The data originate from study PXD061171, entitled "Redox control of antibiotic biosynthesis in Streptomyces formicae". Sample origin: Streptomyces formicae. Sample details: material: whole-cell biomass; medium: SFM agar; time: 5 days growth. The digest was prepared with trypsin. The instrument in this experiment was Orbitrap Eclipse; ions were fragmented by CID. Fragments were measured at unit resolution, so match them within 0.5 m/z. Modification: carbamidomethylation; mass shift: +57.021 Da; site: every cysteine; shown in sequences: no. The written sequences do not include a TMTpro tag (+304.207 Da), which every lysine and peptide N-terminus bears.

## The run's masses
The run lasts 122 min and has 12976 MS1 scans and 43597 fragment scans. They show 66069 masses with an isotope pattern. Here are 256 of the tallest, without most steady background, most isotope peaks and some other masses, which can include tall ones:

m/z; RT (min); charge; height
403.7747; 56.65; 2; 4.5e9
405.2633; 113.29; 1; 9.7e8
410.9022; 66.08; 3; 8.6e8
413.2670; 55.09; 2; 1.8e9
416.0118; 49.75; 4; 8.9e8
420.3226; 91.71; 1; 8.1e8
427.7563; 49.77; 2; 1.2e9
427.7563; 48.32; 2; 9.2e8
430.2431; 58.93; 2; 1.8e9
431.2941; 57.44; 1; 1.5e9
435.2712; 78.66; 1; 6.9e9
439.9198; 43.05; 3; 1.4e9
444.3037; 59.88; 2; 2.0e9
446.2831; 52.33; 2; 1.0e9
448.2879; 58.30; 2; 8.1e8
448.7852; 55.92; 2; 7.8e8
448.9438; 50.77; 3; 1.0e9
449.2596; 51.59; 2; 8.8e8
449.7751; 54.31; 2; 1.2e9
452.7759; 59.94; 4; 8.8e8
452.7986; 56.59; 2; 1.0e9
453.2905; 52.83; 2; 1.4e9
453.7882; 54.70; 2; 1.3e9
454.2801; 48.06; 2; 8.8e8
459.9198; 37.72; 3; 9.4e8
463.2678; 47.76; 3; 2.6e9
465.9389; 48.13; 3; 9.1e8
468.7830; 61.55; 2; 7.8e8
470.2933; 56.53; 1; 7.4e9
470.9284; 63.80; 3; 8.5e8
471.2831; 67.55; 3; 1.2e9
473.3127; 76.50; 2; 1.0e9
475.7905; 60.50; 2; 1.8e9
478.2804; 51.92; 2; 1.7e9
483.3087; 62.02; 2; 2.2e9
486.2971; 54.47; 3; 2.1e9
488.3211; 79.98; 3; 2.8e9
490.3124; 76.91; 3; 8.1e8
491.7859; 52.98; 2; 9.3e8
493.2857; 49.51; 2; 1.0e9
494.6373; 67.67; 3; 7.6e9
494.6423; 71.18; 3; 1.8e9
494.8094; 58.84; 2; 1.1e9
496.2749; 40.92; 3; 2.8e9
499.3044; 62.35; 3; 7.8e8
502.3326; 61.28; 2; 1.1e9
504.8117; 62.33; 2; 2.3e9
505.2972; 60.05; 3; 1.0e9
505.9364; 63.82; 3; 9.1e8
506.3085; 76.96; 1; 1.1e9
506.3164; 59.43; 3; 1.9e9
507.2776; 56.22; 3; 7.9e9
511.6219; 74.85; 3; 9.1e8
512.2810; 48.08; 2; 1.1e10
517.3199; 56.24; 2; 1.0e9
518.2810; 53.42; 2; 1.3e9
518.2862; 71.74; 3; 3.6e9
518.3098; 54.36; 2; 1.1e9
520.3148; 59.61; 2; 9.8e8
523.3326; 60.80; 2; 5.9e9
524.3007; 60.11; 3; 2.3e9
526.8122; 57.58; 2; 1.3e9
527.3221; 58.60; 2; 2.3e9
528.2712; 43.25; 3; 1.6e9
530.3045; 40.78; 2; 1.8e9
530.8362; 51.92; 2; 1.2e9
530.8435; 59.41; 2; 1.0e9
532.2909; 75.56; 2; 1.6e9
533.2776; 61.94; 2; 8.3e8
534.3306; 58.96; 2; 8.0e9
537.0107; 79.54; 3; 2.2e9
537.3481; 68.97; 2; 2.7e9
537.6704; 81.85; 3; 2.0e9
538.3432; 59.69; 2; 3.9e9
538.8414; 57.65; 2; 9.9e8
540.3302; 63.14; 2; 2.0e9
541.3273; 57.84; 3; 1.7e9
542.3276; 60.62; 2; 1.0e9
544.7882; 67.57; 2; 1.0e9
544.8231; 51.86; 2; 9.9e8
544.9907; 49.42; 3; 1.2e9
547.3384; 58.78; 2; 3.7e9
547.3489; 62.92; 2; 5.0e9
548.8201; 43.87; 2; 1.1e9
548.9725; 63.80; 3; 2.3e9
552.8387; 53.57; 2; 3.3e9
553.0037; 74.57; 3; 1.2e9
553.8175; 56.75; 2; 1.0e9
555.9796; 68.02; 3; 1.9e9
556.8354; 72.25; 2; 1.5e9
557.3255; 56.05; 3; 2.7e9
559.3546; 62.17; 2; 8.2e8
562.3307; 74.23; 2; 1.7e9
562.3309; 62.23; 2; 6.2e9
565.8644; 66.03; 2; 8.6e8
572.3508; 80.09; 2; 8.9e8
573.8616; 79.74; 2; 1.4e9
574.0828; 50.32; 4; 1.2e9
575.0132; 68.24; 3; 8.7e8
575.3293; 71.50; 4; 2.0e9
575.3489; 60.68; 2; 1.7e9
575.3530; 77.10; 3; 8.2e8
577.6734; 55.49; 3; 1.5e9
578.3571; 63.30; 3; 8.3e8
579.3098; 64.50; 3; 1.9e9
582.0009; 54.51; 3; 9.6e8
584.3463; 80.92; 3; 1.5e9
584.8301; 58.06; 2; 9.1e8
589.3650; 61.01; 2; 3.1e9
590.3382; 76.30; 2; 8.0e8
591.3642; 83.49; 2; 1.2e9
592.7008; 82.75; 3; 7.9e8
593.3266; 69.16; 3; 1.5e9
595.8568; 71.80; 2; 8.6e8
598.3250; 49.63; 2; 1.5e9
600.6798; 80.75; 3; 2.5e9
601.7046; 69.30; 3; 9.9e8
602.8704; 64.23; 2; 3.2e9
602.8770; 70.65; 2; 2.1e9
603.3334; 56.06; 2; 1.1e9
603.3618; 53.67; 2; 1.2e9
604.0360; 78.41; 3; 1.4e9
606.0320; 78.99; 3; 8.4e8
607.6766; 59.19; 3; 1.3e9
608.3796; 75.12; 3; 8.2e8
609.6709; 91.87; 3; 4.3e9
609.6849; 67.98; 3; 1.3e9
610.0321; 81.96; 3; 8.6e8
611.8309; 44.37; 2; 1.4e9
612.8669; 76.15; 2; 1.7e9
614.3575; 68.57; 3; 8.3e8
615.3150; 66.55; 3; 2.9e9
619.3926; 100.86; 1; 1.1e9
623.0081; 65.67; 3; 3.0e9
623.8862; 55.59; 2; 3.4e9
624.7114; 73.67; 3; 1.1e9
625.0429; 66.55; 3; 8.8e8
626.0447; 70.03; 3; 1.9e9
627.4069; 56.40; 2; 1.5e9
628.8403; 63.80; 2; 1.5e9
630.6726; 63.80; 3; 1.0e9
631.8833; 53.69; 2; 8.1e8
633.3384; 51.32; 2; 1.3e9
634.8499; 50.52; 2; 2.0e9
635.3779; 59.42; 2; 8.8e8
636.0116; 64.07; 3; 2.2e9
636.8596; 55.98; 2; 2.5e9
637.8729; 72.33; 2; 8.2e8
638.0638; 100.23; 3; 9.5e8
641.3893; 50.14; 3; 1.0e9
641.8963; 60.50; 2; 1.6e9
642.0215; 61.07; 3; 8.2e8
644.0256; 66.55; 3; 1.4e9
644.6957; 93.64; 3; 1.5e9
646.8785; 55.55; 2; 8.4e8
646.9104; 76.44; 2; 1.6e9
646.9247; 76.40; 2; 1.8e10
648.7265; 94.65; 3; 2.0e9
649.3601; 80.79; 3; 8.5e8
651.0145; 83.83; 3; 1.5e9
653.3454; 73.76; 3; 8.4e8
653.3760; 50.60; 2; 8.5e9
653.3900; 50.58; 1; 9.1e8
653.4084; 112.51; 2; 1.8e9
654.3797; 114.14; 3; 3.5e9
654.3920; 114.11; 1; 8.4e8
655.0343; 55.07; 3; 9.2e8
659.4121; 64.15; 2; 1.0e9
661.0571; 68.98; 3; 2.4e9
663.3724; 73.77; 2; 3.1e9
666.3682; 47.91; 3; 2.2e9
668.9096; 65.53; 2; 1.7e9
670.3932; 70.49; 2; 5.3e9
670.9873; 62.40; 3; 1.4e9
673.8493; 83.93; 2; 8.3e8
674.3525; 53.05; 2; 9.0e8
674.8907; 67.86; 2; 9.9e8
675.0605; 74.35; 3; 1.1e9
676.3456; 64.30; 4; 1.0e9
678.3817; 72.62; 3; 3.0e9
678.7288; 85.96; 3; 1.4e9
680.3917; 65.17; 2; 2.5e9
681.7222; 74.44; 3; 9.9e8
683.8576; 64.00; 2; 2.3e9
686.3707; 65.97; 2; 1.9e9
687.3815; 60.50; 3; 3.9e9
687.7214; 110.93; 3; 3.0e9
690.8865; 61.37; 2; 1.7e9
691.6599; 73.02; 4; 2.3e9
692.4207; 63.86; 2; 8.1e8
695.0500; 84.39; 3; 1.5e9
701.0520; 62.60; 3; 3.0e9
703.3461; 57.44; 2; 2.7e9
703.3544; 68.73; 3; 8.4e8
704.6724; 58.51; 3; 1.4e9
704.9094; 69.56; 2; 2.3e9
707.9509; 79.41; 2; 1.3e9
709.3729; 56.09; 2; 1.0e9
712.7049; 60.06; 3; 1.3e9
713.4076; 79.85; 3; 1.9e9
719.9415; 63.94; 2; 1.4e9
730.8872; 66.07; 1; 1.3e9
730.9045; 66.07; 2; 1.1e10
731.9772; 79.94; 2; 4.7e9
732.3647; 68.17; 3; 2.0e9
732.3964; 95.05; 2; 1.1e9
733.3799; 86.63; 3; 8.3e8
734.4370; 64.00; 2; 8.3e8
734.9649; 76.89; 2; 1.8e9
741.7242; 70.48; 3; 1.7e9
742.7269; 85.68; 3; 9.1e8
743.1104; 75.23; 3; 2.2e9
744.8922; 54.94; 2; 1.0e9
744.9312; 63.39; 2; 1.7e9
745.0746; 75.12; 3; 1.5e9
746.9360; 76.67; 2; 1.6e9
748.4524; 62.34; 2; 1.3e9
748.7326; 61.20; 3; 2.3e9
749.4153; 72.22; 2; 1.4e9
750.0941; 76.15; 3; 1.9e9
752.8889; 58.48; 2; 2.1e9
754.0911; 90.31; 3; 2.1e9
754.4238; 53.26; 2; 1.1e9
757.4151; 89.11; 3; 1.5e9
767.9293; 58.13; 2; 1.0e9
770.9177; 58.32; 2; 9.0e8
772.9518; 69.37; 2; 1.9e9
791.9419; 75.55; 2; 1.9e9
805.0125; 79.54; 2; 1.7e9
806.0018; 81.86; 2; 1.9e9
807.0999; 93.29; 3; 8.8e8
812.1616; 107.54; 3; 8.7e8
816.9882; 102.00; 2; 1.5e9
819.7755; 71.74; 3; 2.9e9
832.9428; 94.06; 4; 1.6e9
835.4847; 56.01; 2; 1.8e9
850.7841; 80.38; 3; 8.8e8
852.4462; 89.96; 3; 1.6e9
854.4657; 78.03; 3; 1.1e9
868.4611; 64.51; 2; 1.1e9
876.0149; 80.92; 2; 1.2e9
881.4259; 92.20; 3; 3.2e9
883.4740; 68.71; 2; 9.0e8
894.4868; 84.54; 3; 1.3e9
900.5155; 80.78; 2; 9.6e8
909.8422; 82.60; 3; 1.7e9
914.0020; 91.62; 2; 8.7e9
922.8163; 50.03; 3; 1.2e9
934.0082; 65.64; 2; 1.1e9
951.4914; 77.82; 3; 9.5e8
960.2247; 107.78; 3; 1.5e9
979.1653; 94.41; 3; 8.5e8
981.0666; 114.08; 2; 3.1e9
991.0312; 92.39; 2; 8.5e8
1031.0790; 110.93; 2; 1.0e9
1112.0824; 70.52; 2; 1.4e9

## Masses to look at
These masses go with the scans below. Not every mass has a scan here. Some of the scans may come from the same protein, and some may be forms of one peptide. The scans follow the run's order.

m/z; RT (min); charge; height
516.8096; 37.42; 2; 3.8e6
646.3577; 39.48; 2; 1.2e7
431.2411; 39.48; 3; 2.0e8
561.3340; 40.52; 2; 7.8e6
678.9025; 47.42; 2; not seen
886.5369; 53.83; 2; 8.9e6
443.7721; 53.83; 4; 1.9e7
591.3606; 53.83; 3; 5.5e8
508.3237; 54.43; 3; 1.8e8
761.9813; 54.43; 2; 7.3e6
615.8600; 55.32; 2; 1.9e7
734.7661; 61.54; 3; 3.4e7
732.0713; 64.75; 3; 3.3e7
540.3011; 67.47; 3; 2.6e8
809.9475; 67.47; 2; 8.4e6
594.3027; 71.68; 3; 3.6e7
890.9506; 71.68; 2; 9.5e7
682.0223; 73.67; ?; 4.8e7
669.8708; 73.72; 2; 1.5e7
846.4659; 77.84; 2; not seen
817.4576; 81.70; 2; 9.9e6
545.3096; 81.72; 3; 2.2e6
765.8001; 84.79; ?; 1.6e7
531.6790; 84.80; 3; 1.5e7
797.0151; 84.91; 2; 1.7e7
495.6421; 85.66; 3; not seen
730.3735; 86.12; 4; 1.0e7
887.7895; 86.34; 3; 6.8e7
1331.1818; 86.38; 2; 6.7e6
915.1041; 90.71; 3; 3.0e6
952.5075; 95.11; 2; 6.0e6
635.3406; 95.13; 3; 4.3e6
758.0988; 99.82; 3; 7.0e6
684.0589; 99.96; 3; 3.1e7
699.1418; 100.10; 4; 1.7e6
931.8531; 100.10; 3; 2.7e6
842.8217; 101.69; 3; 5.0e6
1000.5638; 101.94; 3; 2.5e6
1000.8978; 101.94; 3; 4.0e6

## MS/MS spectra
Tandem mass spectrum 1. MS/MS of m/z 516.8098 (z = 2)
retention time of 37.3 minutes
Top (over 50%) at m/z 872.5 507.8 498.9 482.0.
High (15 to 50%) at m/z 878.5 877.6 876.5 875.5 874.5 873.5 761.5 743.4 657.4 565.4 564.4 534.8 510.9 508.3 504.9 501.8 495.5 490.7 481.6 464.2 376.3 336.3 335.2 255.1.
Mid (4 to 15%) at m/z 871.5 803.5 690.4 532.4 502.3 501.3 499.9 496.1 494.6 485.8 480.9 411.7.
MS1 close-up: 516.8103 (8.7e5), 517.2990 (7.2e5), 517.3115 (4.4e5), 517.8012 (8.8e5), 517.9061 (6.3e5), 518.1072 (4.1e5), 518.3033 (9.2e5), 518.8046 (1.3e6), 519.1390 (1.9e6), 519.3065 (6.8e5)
Best hit: AGVASAPR (95%)
Ion assignments: 255.1 = y(2)-NH3, 376.3 = b(1), 501.3 = y(5), 507.8 = precursor-H2O^2, 532.4 = b(3), 657.4 = y(7), 690.4 = b(5), 743.4 = b(6)-H2O, 761.5 = b(6)

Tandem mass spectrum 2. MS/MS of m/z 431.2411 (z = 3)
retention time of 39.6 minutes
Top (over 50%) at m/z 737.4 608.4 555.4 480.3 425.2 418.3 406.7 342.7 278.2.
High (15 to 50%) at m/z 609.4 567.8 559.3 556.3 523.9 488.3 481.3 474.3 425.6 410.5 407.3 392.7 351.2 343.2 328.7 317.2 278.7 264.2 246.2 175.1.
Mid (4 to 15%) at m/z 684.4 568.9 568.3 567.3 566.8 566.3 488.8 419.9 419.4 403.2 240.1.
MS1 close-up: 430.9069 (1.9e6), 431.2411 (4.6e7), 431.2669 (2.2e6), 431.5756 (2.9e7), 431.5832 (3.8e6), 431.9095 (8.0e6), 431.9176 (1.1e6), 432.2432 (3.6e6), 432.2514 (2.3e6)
Best hit: LHEQYAAR (99%)
Ion assignments: 175.1 = y(1), 246.2 = y(2), 278.2 = b(2)^2, 317.2 = y(3), 342.7 = b(3)^2, 406.7 = b(4)^2, 418.3 = b(1), 419.4 = b(1) M+1, 425.2 = precursor-H2O^3, 480.3 = y(4), 481.3 = y(4) M+1, 488.3 = b(5)^2, 523.9 = b(6)^2, 555.4 = b(2), 556.3 = b(2) M+1, 559.3 = b(7)^2, 608.4 = y(5), 609.4 = y(5) M+1, 684.4 = b(3), 737.4 = y(6)

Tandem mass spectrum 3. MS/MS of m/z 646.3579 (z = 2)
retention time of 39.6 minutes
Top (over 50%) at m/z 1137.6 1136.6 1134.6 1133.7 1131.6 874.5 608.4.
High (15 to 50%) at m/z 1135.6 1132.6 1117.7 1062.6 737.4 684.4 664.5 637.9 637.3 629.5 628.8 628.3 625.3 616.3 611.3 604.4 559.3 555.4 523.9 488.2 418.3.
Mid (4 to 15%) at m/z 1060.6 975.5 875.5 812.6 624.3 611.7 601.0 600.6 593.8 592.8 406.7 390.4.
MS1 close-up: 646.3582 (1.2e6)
The same neutral mass as scan 2, in a different charge state and at about the same time. Recurring here: that scan's b(1), b(2), b(3), b(6)^2, y(5) and y(6).
Best hit: LHEQYAAR (99%)
Ion assignments: 390.4 = a(1), 418.3 = b(1), 523.9 = b(6)^2, 555.4 = b(2), 608.4 = y(5), 637.3 = precursor-H2O^2, 684.4 = b(3), 737.4 = y(6), 812.6 = b(4), 874.5 = y(7), 875.5 = y(7) M+1, 975.5 = b(5), 1117.7 = b(7)

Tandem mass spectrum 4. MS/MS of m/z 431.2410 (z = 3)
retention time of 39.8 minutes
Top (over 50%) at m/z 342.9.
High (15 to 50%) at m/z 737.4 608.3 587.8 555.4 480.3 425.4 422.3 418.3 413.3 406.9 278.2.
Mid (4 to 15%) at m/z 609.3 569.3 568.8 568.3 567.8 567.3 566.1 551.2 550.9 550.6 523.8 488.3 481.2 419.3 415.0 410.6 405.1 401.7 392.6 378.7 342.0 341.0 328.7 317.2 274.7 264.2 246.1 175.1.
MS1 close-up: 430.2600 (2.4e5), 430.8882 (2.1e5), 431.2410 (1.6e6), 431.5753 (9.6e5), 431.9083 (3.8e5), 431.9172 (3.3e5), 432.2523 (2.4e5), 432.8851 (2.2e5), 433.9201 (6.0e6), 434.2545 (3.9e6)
Same neutral mass as scan 3, in a different charge state and at about the same time. The peaks in common include scan 3's b(1), b(2), b(6)^2, y(5) and y(6).
Best hit: LHEQYAAR (99%)
Ion assignments: 175.1 = y(1), 246.1 = y(2), 278.2 = b(2)^2, 317.2 = y(3), 342.9 = b(3)^2, 406.9 = b(4)^2, 418.3 = b(1), 419.3 = b(1) M+1, 425.4 = precursor-H2O^3, 480.3 = y(4), 481.2 = y(4) M+1, 488.3 = b(5)^2, 523.8 = b(6)^2, 555.4 = b(2), 608.3 = y(5), 609.3 = y(5) M+1, 737.4 = y(6)

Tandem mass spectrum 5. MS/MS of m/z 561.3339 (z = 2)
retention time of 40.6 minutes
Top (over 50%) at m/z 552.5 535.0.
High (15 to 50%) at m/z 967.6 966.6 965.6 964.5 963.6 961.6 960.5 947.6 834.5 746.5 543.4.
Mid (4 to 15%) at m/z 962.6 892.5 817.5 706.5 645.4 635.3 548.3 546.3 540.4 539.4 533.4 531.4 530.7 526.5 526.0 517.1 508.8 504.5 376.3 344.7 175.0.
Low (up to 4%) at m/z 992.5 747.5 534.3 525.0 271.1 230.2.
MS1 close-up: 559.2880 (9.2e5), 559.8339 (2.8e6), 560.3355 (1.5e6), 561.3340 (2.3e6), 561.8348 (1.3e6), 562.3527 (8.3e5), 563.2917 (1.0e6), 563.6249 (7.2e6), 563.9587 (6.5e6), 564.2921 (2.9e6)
Best hit: ATASAQLR (99%)
Ion assignments: 175.0 = y(1), 271.1 = y(2)-NH3, 376.3 = b(1), 548.3 = b(3), 552.5 = precursor-H2O^2, 635.3 = b(4), 645.4 = y(6), 706.5 = b(5), 746.5 = y(7), 747.5 = y(7) M+1, 817.5 = b(6)-NH3, 834.5 = b(6), 947.6 = b(7)

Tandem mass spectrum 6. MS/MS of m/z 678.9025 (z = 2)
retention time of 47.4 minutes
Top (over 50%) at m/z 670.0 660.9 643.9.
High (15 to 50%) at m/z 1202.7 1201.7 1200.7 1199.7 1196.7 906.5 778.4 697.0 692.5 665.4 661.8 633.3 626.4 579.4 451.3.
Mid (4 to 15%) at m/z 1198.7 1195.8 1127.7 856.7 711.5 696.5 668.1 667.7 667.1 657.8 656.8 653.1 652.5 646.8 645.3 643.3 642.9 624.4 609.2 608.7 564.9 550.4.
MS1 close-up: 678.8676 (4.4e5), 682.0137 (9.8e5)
Best hit: GTSDQLK (70%); GTSDLQK (10%)
The order of two neighbouring residues is in doubt.
Ion assignments (best match): 451.3 = y(1), 550.4 = b(3), 665.4 = b(4), 670.0 = precursor-H2O^2, 692.5 = y(3), 906.5 = b(6)

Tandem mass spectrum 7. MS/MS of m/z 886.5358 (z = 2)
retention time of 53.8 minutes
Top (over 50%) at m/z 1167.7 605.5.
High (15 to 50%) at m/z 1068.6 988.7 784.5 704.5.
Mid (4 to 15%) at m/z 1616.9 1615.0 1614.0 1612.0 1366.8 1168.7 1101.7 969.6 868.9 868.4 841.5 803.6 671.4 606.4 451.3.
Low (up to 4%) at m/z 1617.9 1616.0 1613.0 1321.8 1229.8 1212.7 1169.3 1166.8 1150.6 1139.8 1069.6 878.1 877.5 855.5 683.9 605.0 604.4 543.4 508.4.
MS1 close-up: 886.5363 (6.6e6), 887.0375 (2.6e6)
Best hit: THQIGQVVPGK (99%)
Ion assignments: 451.3 = y(1), 508.4 = y(2), 543.4 = b(2), 605.5 = y(3), 606.4 = y(3) M+1, 671.4 = b(3), 683.9 = y(10)^2, 704.5 = y(4), 784.5 = b(4), 803.6 = y(5), 841.5 = b(5), 877.5 = precursor-H2O^2, 969.6 = b(6), 988.7 = y(7), 1068.6 = b(7), 1069.6 = b(7) M+1, 1101.7 = y(8), 1139.8 = a(8), 1150.6 = b(8)-NH3, 1167.7 = b(8), 1168.7 = b(8) M+1, 1212.7 = y(9)-NH3, 1229.8 = y(9), 1321.8 = b(10), 1366.8 = y(10)

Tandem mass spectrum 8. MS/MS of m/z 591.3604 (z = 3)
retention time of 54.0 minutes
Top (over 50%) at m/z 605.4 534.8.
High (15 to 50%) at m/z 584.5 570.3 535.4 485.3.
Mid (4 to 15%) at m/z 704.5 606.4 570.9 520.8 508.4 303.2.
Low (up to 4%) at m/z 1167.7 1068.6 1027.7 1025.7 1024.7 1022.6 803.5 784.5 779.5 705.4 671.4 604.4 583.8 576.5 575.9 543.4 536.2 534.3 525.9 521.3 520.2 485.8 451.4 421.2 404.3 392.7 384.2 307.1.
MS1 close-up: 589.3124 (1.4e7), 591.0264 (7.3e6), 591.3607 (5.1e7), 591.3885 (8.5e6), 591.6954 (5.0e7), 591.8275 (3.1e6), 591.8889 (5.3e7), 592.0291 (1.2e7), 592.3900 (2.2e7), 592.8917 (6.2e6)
Same neutral mass as scan 7, at another charge and at about the same time. Recurring here: scan 7's b(2), b(3), b(4), b(8), y(1), y(2), y(3) and y(4).
Best hit: THQIGQVVPGK (99%)
Ion assignments: 303.2 = y(3)^2, 392.7 = b(4)^2, 451.4 = y(1), 485.3 = b(6)^2, 508.4 = y(2), 534.8 = b(7)^2, 543.4 = b(2), 584.5 = b(8)^2, 605.4 = y(3), 606.4 = y(3) M+1, 671.4 = b(3), 704.5 = y(4), 705.4 = y(4) M+1, 784.5 = b(4), 1167.7 = b(8)

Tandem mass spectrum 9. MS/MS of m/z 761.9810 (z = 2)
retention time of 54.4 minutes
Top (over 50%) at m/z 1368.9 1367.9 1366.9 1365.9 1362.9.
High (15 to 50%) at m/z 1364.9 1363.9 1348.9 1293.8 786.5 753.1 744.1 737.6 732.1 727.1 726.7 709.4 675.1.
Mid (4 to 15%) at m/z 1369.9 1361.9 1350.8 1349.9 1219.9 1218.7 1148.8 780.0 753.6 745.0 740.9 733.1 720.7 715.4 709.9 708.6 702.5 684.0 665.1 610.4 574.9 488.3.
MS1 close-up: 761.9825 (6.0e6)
Best hit: KAGGILAER (99%)
Ion assignments: 488.3 = y(4), 574.9 = b(6)^2, 610.4 = b(7)^2, 675.1 = b(8)^2, 709.4 = a(1), 715.4 = y(7), 737.6 = b(1), 753.1 = precursor-H2O^2, 786.5 = y(8), 1148.8 = b(6), 1348.9 = b(8), 1349.9 = b(8) M+1

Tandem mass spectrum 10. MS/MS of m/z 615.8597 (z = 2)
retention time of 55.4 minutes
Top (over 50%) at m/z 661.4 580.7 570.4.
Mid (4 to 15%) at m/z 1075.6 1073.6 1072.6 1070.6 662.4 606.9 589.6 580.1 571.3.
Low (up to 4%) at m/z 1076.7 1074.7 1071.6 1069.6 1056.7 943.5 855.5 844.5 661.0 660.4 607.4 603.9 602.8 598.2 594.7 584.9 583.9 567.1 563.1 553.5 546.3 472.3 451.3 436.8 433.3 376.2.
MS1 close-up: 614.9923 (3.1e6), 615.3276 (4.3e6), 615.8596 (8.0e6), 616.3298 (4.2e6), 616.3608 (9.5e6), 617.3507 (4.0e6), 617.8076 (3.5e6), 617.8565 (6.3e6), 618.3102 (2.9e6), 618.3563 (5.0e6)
Best hit: AGIDPNAIR (99%)
Ion assignments: 376.2 = b(1), 570.4 = y(5), 571.3 = y(5) M+1, 606.9 = precursor-H2O^2, 661.4 = b(4), 662.4 = b(4) M+1, 1056.7 = b(8)

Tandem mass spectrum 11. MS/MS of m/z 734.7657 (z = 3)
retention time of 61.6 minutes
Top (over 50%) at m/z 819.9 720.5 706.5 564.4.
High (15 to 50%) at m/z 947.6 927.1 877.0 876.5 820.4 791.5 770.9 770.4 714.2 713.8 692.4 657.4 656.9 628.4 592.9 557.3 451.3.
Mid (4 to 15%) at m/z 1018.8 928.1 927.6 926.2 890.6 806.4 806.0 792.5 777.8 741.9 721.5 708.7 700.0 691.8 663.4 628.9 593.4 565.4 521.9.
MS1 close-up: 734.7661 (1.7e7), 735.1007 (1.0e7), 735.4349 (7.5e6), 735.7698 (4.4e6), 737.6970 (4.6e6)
Best hit: SNIGHTQAAAGVAGVIK (95%)
Ion assignments: 451.3 = y(1), 521.9 = b(7)^2, 557.3 = b(8)^2, 564.4 = y(2), 565.4 = y(2) M+1, 592.9 = b(9)^2, 628.4 = b(10)^2, 656.9 = b(11)^2, 663.4 = y(3), 706.5 = b(12)^2, 720.5 = y(4), 721.5 = y(4) M+1, 741.9 = b(13)^2, 770.4 = b(14)^2, 791.5 = y(5), 819.9 = b(15)^2, 876.5 = b(16)^2, 890.6 = y(6), 947.6 = y(7), 1018.8 = y(8)

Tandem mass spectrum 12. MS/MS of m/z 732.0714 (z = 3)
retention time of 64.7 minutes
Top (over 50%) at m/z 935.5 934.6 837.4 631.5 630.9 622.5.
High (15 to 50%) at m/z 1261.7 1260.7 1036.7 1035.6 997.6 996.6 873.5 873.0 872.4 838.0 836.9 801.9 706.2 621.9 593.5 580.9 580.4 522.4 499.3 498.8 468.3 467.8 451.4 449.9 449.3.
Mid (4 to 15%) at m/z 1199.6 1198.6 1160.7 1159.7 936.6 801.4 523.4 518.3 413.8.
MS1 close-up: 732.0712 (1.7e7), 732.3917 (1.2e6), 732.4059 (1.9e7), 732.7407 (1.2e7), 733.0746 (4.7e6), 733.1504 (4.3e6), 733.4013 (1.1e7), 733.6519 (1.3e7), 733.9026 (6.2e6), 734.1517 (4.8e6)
Best hit: HGIVDAVYTPDEAAK (99%)
Ion assignments: 413.8 = b(5)^2, 449.3 = b(6)^2, 451.4 = y(1), 467.8 = y(6)^2, 498.8 = b(7)^2, 499.3 = b(2), 518.3 = y(7)^2, 522.4 = y(2), 523.4 = y(2) M+1, 580.4 = b(8)^2, 593.5 = y(3), 621.9 = b(9)-H2O^2, 630.9 = b(9)^2, 801.9 = b(12)^2, 836.9 = b(13)^2, 837.4 = y(5), 872.4 = b(14)^2, 934.6 = y(6), 935.5 = y(6) M+1, 996.6 = b(7), 1035.6 = y(7), 1036.7 = y(7) M+1, 1159.7 = b(8), 1198.6 = y(8), 1199.6 = y(8) M+1, 1260.7 = b(9)

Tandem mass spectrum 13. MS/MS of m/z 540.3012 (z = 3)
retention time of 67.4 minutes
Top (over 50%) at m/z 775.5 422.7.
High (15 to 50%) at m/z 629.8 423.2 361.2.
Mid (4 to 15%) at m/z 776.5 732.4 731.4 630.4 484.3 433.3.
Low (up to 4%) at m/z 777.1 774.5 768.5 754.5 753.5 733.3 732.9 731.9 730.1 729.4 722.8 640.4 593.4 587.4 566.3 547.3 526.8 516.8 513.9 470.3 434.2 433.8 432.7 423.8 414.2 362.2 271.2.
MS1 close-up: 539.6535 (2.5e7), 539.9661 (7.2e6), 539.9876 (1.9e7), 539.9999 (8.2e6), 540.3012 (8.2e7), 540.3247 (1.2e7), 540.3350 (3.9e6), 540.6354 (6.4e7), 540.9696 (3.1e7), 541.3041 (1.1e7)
Best hit: ELLDTRPEWR (98%)
Ion assignments: 361.2 = y(2), 362.2 = y(2) M+1, 422.7 = y(6)^2, 587.4 = y(4), 593.4 = y(9)^2, 629.8 = b(8)^2, 722.8 = b(9)^2, 775.5 = b(4), 776.5 = b(4) M+1

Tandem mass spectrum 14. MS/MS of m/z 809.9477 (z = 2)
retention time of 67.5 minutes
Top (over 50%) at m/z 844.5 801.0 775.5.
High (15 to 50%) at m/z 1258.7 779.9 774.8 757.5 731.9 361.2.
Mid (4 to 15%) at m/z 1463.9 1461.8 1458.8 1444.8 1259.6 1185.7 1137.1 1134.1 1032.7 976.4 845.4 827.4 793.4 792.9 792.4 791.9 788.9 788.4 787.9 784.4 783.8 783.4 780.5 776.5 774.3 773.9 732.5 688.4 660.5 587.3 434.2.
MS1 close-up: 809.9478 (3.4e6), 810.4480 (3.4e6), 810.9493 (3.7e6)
Same neutral mass as scan 13, in a different charge state and at about the same time. The peaks in common include scan 13's b(4), y(2) and y(4).
Best hit: ELLDTRPEWR (99%)
Ion assignments: 361.2 = y(2), 434.2 = b(1), 587.3 = y(4), 660.5 = b(3), 757.5 = b(4)-H2O, 775.5 = b(4), 776.5 = b(4) M+1, 801.0 = precursor-H2O^2, 827.4 = y(6)-NH3, 844.5 = y(6), 845.4 = y(6) M+1, 1032.7 = b(6), 1185.7 = y(9), 1258.7 = b(8), 1259.6 = b(8) M+1, 1444.8 = b(9)

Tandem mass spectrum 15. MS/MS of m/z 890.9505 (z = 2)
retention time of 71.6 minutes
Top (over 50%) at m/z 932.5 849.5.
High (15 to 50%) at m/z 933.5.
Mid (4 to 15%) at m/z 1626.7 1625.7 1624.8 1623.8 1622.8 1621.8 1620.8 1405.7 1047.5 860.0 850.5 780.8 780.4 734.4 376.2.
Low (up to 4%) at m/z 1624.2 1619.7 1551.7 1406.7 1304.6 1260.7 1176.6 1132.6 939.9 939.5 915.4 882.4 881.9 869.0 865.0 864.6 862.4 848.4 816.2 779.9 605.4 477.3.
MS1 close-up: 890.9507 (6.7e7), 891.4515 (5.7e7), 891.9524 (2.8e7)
Best hit: ATQEDPWQQFAR (99%)
Ion assignments: 477.3 = b(2), 605.4 = b(3), 734.4 = b(4), 849.5 = b(5), 850.5 = b(5) M+1, 881.9 = precursor-H2O^2, 915.4 = y(7)-NH3, 932.5 = y(7), 933.5 = y(7) M+1, 1047.5 = y(8), 1132.6 = b(7), 1176.6 = y(9), 1260.7 = b(8), 1304.6 = y(10), 1405.7 = y(11), 1406.7 = y(11) M+1

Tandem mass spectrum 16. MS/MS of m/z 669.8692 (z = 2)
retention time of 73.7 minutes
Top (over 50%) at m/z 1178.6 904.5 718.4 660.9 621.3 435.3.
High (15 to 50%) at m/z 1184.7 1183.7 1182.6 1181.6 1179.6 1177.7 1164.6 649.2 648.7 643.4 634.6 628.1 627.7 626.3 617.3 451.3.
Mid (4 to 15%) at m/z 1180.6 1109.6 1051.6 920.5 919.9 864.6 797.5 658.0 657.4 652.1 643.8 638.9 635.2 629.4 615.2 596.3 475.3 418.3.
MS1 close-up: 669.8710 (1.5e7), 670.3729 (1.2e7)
Best hit: GLGADADFLR (98%)
Ion assignments: 418.3 = y(3)-NH3, 435.3 = y(3), 475.3 = b(2), 621.3 = y(5), 660.9 = precursor-H2O^2, 718.4 = b(5), 904.5 = b(7), 1051.6 = b(8), 1164.6 = b(9)

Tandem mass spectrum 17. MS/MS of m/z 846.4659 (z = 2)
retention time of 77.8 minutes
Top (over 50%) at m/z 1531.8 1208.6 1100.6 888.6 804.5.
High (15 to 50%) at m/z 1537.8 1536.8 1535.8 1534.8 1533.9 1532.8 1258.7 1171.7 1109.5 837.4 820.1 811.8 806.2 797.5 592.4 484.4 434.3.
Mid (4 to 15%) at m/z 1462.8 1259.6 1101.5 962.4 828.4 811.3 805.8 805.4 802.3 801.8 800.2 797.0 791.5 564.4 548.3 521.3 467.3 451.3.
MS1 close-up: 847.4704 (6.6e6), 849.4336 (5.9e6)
Best hit: ESAPDSAFVPVLR (99%)
Ion assignments: 434.3 = b(1), 467.3 = y(4)-NH3, 484.4 = y(4), 521.3 = b(2), 564.4 = a(3), 592.4 = b(3), 804.5 = b(5), 805.4 = b(5) M+1, 837.4 = precursor-H2O^2, 888.6 = y(8), 962.4 = b(7), 1100.6 = y(10), 1101.5 = y(10) M+1, 1109.5 = b(8), 1171.7 = y(11), 1208.6 = b(9), 1258.7 = y(12), 1259.6 = y(12) M+1

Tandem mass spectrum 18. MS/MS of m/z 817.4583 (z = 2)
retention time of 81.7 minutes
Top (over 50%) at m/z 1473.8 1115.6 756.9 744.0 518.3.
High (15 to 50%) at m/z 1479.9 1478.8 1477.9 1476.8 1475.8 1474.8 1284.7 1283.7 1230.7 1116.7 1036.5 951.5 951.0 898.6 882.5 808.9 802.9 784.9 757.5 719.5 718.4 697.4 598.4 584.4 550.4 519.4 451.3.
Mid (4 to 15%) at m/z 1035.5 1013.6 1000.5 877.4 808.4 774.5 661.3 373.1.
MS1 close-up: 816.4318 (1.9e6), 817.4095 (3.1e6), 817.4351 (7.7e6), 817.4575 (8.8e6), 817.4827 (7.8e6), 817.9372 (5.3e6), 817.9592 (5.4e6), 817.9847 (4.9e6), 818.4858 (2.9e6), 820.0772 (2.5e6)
Best hit: VDAAINLDELTR (90%)
Ion assignments: 518.3 = y(4), 661.3 = b(4), 774.5 = b(5), 808.4 = precursor-H2O^2, 1115.6 = y(10), 1230.7 = y(11)

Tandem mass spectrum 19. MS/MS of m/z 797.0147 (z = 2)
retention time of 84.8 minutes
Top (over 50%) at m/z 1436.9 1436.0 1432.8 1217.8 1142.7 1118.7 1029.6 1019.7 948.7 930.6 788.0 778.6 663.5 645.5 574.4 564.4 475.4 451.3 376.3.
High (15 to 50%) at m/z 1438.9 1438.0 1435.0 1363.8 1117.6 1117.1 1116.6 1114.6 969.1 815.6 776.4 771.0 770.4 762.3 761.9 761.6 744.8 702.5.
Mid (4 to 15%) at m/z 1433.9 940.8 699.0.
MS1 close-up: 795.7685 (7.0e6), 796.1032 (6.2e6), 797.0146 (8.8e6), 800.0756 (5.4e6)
Best hit: AVVAGIDVLK (99%)
Ion assignments: 376.3 = b(1), 451.3 = y(1), 475.4 = b(2), 564.4 = y(2), 574.4 = b(3), 645.5 = b(4), 663.5 = y(3), 702.5 = b(5), 778.6 = y(4), 788.0 = precursor-H2O^2, 815.6 = b(6), 930.6 = b(7), 948.7 = y(6), 1019.7 = y(7), 1029.6 = b(8), 1118.7 = y(8), 1142.7 = b(9), 1217.8 = y(9)

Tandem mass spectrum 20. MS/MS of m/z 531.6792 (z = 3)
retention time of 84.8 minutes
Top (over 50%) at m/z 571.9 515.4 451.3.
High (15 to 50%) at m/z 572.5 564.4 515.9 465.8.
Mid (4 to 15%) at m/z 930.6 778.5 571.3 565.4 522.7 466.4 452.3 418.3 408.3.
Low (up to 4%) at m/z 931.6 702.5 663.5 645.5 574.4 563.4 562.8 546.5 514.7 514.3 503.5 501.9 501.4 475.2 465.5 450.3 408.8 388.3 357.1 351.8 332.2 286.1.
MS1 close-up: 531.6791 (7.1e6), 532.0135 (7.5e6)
The same neutral mass as scan 19, at another charge and at about the same time. Shared peaks include that scan's b(3), b(5), b(7), y(1), y(2), y(3) and y(4).
Best hit: AVVAGIDVLK (99%)
Ion assignments: 408.3 = b(6)^2, 451.3 = y(1), 452.3 = y(1) M+1, 465.8 = b(7)^2 or y(6)-H2O^2, 501.4 = y(7)-H2O^2, 515.4 = b(8)^2, 564.4 = y(2), 565.4 = y(2) M+1, 571.9 = b(9)^2, 574.4 = b(3), 663.5 = y(3), 702.5 = b(5), 778.5 = y(4), 930.6 = b(7), 931.6 = b(7) M+1

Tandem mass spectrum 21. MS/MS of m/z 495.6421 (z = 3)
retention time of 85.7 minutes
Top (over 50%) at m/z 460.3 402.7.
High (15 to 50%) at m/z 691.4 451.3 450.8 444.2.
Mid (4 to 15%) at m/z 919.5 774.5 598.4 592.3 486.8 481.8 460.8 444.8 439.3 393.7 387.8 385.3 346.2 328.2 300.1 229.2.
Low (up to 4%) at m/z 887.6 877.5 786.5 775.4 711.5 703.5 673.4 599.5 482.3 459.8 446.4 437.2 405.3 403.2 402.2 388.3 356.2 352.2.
Best hit: LADVALVNPIR (90%)
Ion assignments: 300.1 = y(5)^2, 385.3 = y(3), 387.8 = b(5)^2, 444.2 = b(6)^2, 482.3 = y(4)-NH3, 598.4 = y(5), 703.5 = b(4), 711.5 = y(6), 774.5 = b(5), 775.4 = b(5) M+1, 887.6 = b(6)

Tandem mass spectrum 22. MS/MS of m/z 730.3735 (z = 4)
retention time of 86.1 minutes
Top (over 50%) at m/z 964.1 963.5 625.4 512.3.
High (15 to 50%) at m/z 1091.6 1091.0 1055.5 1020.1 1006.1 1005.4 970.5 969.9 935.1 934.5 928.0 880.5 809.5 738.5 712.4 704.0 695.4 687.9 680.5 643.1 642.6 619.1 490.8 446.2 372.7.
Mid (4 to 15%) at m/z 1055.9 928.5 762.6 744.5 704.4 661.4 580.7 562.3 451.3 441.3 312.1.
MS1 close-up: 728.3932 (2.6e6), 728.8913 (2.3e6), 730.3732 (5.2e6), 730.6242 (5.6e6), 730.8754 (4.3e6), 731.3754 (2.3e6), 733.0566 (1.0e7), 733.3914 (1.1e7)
Best hit: GAEVTFAACDAADRDALAALLAEHR (99%)
Ion assignments: 312.1 = y(2), 441.3 = y(3), 512.3 = y(4), 562.3 = b(3), 625.4 = y(5), 661.4 = b(4), 738.5 = y(6), 744.5 = b(5)-H2O, 762.6 = b(5), 809.5 = y(7), 880.5 = y(8), 928.0 = b(15)^2, 934.5 = y(17)^2, 963.5 = b(16)^2, 969.9 = y(18)^2, 1005.4 = y(19)^2, 1020.1 = b(17)^2, 1055.5 = b(18)^2, 1091.0 = b(19)^2

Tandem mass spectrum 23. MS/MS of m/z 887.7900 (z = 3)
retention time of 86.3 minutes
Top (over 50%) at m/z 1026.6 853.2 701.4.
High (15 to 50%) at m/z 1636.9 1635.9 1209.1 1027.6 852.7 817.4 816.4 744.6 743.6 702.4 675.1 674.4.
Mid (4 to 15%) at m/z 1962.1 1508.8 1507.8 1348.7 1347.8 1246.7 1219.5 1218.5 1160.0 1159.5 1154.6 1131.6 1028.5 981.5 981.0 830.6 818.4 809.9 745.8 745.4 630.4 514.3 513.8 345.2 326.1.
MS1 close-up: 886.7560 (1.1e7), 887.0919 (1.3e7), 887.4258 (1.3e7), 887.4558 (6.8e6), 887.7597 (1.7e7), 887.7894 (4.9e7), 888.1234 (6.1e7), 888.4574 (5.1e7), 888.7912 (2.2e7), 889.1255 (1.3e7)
Best hit: IVLISDGEDTCQPLDPCVVAR (99%)
Ion assignments: 345.2 = y(3), 513.8 = y(9)^2, 630.4 = b(3), 674.4 = b(10)^2, 701.4 = y(6), 702.4 = y(6) M+1, 743.6 = b(4), 744.6 = b(4) M+1, 816.4 = y(7), 817.4 = y(7) M+1, 830.6 = b(5) or y(14)^2, 981.0 = b(15)^2, 1026.6 = y(9), 1027.6 = y(9) M+1, 1131.6 = b(8), 1154.6 = y(10), 1159.5 = b(18)^2, 1246.7 = b(9), 1347.8 = b(10), 1348.7 = b(10) M+1, 1507.8 = b(11), 1508.8 = b(11) M+1, 1635.9 = b(12)

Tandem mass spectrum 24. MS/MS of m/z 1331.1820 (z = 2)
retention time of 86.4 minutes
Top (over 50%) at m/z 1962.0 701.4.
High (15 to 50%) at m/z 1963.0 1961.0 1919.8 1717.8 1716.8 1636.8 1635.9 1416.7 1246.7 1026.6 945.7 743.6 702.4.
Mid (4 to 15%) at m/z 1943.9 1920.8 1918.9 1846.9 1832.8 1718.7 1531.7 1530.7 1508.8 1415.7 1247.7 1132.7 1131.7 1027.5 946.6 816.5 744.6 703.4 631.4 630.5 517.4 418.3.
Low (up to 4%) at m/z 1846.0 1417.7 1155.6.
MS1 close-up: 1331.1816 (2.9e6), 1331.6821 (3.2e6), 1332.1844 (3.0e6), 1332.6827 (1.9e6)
Same neutral mass as scan 23, at another charge and at about the same time. Shared peaks include scan 23's b(3), b(4), b(8), b(9), b(12), y(6), y(7) and y(9).
Best hit: IVLISDGEDTCQPLDPCVVAR (99%)
Ion assignments: 418.3 = b(1), 517.4 = b(2), 630.5 = b(3), 631.4 = b(3) M+1, 701.4 = y(6), 702.4 = y(6) M+1, 743.6 = b(4), 744.6 = b(4) M+1, 816.5 = y(7), 945.7 = b(6), 946.6 = b(6) M+1, 1026.6 = y(9), 1131.7 = b(8), 1132.7 = b(8) M+1, 1246.7 = b(9), 1247.7 = b(9) M+1, 1415.7 = y(12), 1530.7 = y(13), 1635.9 = b(12), 1716.8 = y(15), 1846.0 = b(14), 1918.9 = y(17), 1943.9 = b(15)-NH3, 1961.0 = b(15)

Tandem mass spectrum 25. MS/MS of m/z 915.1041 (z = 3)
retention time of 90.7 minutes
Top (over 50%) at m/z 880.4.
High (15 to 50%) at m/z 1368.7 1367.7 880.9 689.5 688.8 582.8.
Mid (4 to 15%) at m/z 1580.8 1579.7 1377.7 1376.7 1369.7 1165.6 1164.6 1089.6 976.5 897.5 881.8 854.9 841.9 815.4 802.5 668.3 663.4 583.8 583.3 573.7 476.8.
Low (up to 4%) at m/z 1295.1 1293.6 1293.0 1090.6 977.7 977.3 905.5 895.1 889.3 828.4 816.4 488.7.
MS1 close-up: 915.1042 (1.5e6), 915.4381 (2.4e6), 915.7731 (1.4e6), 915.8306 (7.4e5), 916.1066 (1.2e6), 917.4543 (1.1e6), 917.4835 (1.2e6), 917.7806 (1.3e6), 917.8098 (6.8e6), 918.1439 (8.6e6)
Best hit: GWDLEALYDPDPDHFGTTYAR (90%)
Ion assignments: 476.8 = y(8)^2, 582.8 = y(10)^2, 663.4 = b(3), 668.3 = y(6), 688.8 = y(12)^2, 815.4 = y(7), 816.4 = y(7) M+1, 828.4 = y(14)^2, 905.5 = b(5), 976.5 = b(6), 1089.6 = b(7), 1090.6 = b(7) M+1, 1164.6 = y(10), 1367.7 = b(9), 1368.7 = b(9) M+1, 1376.7 = y(12), 1377.7 = y(12) M+1, 1579.7 = b(11), 1580.8 = b(11) M+1

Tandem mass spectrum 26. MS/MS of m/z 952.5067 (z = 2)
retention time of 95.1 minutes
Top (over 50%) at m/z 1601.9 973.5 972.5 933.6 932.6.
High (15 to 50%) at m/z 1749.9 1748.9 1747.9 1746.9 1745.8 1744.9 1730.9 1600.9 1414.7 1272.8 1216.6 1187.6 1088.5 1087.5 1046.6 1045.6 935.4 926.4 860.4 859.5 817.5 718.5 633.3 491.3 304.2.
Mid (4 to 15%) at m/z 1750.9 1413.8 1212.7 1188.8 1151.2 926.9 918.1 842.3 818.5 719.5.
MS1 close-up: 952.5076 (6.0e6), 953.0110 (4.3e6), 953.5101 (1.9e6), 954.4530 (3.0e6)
Best hit: WGGLVDLPETLDER (99%)
Ion assignments: 304.2 = y(2), 491.3 = b(1), 633.3 = y(5), 718.5 = b(4), 817.5 = b(5), 818.5 = b(5) M+1, 859.5 = y(7), 932.6 = b(6), 972.5 = y(8), 1045.6 = b(7), 1087.5 = y(9), 1413.8 = y(13), 1600.9 = b(12)

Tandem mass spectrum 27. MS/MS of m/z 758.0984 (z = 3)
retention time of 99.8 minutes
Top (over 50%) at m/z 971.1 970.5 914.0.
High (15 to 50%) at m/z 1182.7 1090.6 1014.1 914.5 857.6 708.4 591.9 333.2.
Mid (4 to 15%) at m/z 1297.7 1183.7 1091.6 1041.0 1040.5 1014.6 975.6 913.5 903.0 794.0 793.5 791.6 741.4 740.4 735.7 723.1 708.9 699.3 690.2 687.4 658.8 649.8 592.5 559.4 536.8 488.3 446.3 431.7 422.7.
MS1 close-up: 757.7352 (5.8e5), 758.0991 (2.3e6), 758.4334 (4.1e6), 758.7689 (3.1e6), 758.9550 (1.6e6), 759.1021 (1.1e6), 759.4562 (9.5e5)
Best hit: VATGGTALDPEVVAQLLSAR (90%)
Ion assignments: 333.2 = y(3), 431.7 = b(7)^2, 446.3 = y(4), 488.3 = b(8)^2, 559.4 = y(5), 591.9 = y(11)^2, 658.8 = b(11)^2, 687.4 = y(6), 699.3 = b(12)-H2O^2, 708.4 = b(12)^2, 791.6 = b(6), 793.5 = b(14)^2, 857.6 = y(8) or b(15)^2, 914.0 = b(16)^2, 970.5 = b(17)^2, 975.6 = b(8), 1014.1 = b(18)^2, 1040.5 = b(19)-H2O^2, 1090.6 = b(9), 1091.6 = b(9) M+1, 1182.7 = y(11), 1183.7 = y(11) M+1, 1297.7 = y(12)

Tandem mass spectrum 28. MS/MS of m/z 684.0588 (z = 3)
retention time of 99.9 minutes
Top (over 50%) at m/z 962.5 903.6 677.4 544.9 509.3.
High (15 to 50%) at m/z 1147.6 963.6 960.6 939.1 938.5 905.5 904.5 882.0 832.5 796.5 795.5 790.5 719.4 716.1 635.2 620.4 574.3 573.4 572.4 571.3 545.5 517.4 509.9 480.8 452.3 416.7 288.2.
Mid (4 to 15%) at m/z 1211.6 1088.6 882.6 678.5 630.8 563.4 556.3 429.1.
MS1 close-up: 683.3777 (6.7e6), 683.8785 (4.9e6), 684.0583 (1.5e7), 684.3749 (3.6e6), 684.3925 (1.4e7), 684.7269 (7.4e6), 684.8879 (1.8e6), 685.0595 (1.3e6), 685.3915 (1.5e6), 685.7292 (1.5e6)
Best hit: MTAAALRAGLIGLGSMGR (80%)
Ion assignments: 480.8 = y(10)^2, 509.3 = a(2), 620.4 = y(6), 630.8 = b(10)^2, 677.4 = y(7), 678.5 = y(7) M+1, 716.1 = b(12)^2, 790.5 = y(8), 903.6 = y(9), 904.5 = y(9) M+1, 938.5 = b(17)^2, 960.6 = y(10), 1147.6 = b(9)

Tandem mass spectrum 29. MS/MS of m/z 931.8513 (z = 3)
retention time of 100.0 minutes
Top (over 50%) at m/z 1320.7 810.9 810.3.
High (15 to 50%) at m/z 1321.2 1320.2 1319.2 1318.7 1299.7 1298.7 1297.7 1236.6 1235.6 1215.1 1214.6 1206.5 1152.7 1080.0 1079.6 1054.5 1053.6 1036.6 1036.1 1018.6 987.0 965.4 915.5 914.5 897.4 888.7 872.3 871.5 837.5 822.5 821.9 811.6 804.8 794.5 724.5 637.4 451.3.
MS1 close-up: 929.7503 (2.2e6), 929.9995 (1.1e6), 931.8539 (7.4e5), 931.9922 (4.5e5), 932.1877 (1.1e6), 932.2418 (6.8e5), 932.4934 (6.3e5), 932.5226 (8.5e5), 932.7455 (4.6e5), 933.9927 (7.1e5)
Best hit: GAFVDLGGVDGLVHVSELSWK (99%)
Ion assignments: 451.3 = y(1), 637.4 = y(2), 724.5 = y(3), 794.5 = b(5), 811.6 = y(20)^3, 821.9 = b(14)^2, 837.5 = y(4) or y(12)^2, 871.5 = b(15)^2, 914.5 = b(16)^2, 1036.6 = y(6)-NH3, 1053.6 = y(6), 1079.6 = b(19)^2, 1152.7 = y(7), 1235.6 = b(10)

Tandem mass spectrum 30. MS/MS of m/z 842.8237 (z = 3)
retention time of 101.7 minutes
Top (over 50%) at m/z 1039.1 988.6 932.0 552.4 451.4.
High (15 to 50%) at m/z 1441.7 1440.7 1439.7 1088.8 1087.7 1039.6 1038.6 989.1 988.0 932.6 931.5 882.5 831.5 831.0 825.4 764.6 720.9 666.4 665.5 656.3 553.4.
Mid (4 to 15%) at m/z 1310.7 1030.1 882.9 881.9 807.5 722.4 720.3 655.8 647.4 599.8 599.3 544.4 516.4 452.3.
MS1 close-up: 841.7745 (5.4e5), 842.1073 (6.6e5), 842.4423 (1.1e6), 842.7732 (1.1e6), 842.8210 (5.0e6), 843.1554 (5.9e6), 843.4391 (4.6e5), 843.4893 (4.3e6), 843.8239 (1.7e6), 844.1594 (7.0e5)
Best hit: CVVAAYDGGLEPILVLTK (90%)
Ion assignments: 451.4 = y(1), 452.3 = y(1) M+1, 544.4 = y(7)^2, 552.4 = y(2), 553.4 = y(2) M+1, 599.3 = b(9)^2, 655.8 = b(10)^2, 665.5 = y(3), 666.4 = y(3) M+1, 720.3 = b(11)^2, 722.4 = y(11)^2, 764.6 = y(4), 825.4 = b(13)^2, 882.5 = b(14)^2, 931.5 = b(15)^2, 988.0 = b(16)^2, 1038.6 = b(17)^2, 1087.7 = y(7), 1088.8 = y(7) M+1, 1310.7 = b(10), 1439.7 = b(11)

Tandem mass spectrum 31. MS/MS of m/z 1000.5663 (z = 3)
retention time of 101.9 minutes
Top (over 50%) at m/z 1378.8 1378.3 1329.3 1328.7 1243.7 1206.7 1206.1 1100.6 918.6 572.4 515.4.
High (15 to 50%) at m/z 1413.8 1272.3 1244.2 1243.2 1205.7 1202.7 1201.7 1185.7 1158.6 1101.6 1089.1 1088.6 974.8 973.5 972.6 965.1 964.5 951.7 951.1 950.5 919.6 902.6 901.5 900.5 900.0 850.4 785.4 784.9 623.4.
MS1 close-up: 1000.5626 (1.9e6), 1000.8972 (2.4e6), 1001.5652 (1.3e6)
Best hit: QSLVADPGLGSGTVLVTGAADTLGGLVAR (90%)
Ion assignments: 515.4 = y(5), 572.4 = y(6), 850.4 = b(15)^2, 900.0 = b(16)^2, 901.5 = y(9), 902.6 = y(9) M+1, 918.6 = b(6), 919.6 = b(6) M+1, 950.5 = b(17)^2, 964.5 = y(21)^2, 972.6 = y(10), 973.5 = y(10) M+1, 1100.6 = y(12), 1185.7 = b(9), 1201.7 = y(13), 1205.7 = b(23)-H2O^2, 1243.7 = b(24)^2, 1413.8 = y(15) or b(28)^2

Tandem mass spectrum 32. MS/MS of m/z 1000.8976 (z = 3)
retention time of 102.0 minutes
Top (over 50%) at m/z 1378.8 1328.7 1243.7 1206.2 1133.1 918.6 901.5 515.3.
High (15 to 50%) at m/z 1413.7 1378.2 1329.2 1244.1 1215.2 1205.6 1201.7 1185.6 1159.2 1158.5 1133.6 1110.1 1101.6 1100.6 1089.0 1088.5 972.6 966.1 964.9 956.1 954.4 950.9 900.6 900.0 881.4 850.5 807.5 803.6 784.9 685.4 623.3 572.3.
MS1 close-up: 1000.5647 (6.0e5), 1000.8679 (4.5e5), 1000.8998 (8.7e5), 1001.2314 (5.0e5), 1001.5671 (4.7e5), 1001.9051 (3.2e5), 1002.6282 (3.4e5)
Best hit: QSLVADPGLGSGTVLVTGAADTLGGLVAR via the M+1 peak (99%)
Ion assignments: 515.3 = y(5), 572.3 = y(6), 685.4 = y(7), 803.6 = b(5), 807.5 = y(17)^2, 850.5 = b(15)^2, 900.0 = b(16)^2, 901.5 = y(9), 918.6 = b(6), 950.9 = b(17)^2, 964.9 = y(21)^2, 972.6 = y(10), 1100.6 = y(12), 1158.5 = b(22)^2, 1185.6 = b(9), 1201.7 = y(13), 1243.7 = b(24)^2, 1328.7 = b(26)^2, 1378.2 = b(27)^2, 1413.7 = y(15) or b(28)^2

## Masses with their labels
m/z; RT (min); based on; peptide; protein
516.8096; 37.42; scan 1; AGVASAPR; Malonyl CoA-acyl carrier protein transacylase (A0A291QLK1)
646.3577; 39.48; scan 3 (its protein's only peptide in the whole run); LHEQYAAR; Glutathione peroxidase (A0A291QLT8) (rests on one peptide)
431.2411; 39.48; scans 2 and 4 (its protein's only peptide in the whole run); LHEQYAAR; Glutathione peroxidase (A0A291QLT8) (rests on one peptide)
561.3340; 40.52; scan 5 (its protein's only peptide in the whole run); ATASAQLR; Uncharacterized protein (A0A291Q6M5) (rests on one peptide)
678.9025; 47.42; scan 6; GTSDQLK (uncertain); ABC-type xenobiotic transporter (A0A291QEY0), if the peptide is right
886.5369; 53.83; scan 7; THQIGQVVPGK; Small ribosomal subunit protein bS1 (A0A291Q595)
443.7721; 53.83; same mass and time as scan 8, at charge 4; THQIGQVVPGK; Small ribosomal subunit protein bS1 (A0A291Q595)
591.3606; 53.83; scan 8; THQIGQVVPGK; Small ribosomal subunit protein bS1 (A0A291Q595)
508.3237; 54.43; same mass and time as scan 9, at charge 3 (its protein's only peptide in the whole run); KAGGILAER; biotin--[biotin carboxyl-carrier protein] ligase (A0A291QEE3) (rests on one peptide)
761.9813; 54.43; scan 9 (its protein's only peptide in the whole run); KAGGILAER; biotin--[biotin carboxyl-carrier protein] ligase (A0A291QEE3) (rests on one peptide)
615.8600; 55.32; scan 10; AGIDPNAIR; Malonyl CoA-acyl carrier protein transacylase (A0A291QLK1)
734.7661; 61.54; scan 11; SNIGHTQAAAGVAGVIK; Malonyl CoA-acyl carrier protein transacylase (A0A291QLK1)
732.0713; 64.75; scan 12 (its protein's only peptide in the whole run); HGIVDAVYTPDEAAK; Membrane protein (A0A291QBM4) (rests on one peptide)
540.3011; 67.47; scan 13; ELLDTRPEWR; Alpha,alpha-trehalose-phosphate synthase [UDP-forming] (A0A291QB44)
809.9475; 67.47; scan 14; ELLDTRPEWR; Alpha,alpha-trehalose-phosphate synthase [UDP-forming] (A0A291QB44)
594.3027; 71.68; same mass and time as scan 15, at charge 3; ATQEDPWQQFAR; Small ribosomal subunit protein bS1 (A0A291Q595)
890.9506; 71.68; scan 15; ATQEDPWQQFAR; Small ribosomal subunit protein bS1 (A0A291Q595)
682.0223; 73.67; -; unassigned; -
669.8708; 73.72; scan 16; GLGADADFLR; Alpha,alpha-trehalose-phosphate synthase [UDP-forming] (A0A291QB44)
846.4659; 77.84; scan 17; ESAPDSAFVPVLR; Malonyl CoA-acyl carrier protein transacylase (A0A291QLK1)
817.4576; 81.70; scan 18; VDAAINLDELTR; Malonyl CoA-acyl carrier protein transacylase (A0A291QLK1)
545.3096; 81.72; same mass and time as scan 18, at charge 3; VDAAINLDELTR; Malonyl CoA-acyl carrier protein transacylase (A0A291QLK1)
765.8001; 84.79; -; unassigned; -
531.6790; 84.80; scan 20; AVVAGIDVLK; ABC-type xenobiotic transporter (A0A291QEY0)
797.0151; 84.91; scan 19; AVVAGIDVLK; ABC-type xenobiotic transporter (A0A291QEY0)
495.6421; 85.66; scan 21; LADVALVNPIR; Alpha,alpha-trehalose-phosphate synthase [UDP-forming] (A0A291QB44)
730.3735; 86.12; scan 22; GAEVTFAACDAADRDALAALLAEHR; Malonyl CoA-acyl carrier protein transacylase (A0A291QLK1)
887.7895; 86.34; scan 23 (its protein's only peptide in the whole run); IVLISDGEDTCQPLDPCVVAR; Putative secreted protein (A0A291QIJ2) (rests on one peptide)
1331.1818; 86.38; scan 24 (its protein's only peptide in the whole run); IVLISDGEDTCQPLDPCVVAR; Putative secreted protein (A0A291QIJ2) (rests on one peptide)
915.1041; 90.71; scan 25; GWDLEALYDPDPDHFGTTYAR; Malonyl CoA-acyl carrier protein transacylase (A0A291QLK1)
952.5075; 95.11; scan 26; WGGLVDLPETLDER; Malonyl CoA-acyl carrier protein transacylase (A0A291QLK1)
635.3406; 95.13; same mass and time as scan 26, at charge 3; WGGLVDLPETLDER; Malonyl CoA-acyl carrier protein transacylase (A0A291QLK1)
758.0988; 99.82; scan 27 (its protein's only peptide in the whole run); VATGGTALDPEVVAQLLSAR; Putative two-component system response regulator (A0A291QI02) (rests on one peptide)
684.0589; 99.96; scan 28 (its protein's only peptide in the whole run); MTAAALRAGLIGLGSMGR (uncertain); Gfo/Idh/MocA family oxidoreductase (A0ABY3WU91), if the peptide is right (rests on one peptide)
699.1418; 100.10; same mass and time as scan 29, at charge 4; GAFVDLGGVDGLVHVSELSWK; Small ribosomal subunit protein bS1 (A0A291Q595)
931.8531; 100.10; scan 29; GAFVDLGGVDGLVHVSELSWK; Small ribosomal subunit protein bS1 (A0A291Q595)
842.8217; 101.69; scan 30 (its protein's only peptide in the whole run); CVVAAYDGGLEPILVLTK; rsgA (rests on one peptide)
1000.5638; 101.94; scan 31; QSLVADPGLGSGTVLVTGAADTLGGLVAR; Malonyl CoA-acyl carrier protein transacylase (A0A291QLK1)
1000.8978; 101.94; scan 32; QSLVADPGLGSGTVLVTGAADTLGGLVAR via the M+1 peak; Malonyl CoA-acyl carrier protein transacylase (A0A291QLK1)

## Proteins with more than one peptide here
- Scans 1, 10, 11, 17, 18, 22, 25, 26, 31 and 32: 9 peptides of Malonyl CoA-acyl carrier protein transacylase (KY5_7336, A0A291QLK1). These scans cover residues 1645-1653, 3586-3602, 4045-4057, 4554-4561, 6278-6306, 6341-6365, 6698-6718, 7733-7746 and 7902-7913 of its 8220 residues.
- Scans 7, 8, 15 and 29: 3 peptides of Small ribosomal subunit protein bS1 (KY5_1952c, A0A291Q595). These scans cover residues 226-246 and 281-303 of its 503 residues.
- Scans 13, 14, 16 and 21: 3 peptides of Alpha,alpha-trehalose-phosphate synthase [UDP-forming] (KY5_3675, A0A291QB44). These scans cover residues 237-246, 293-302 and 364-374 of its 463 residues.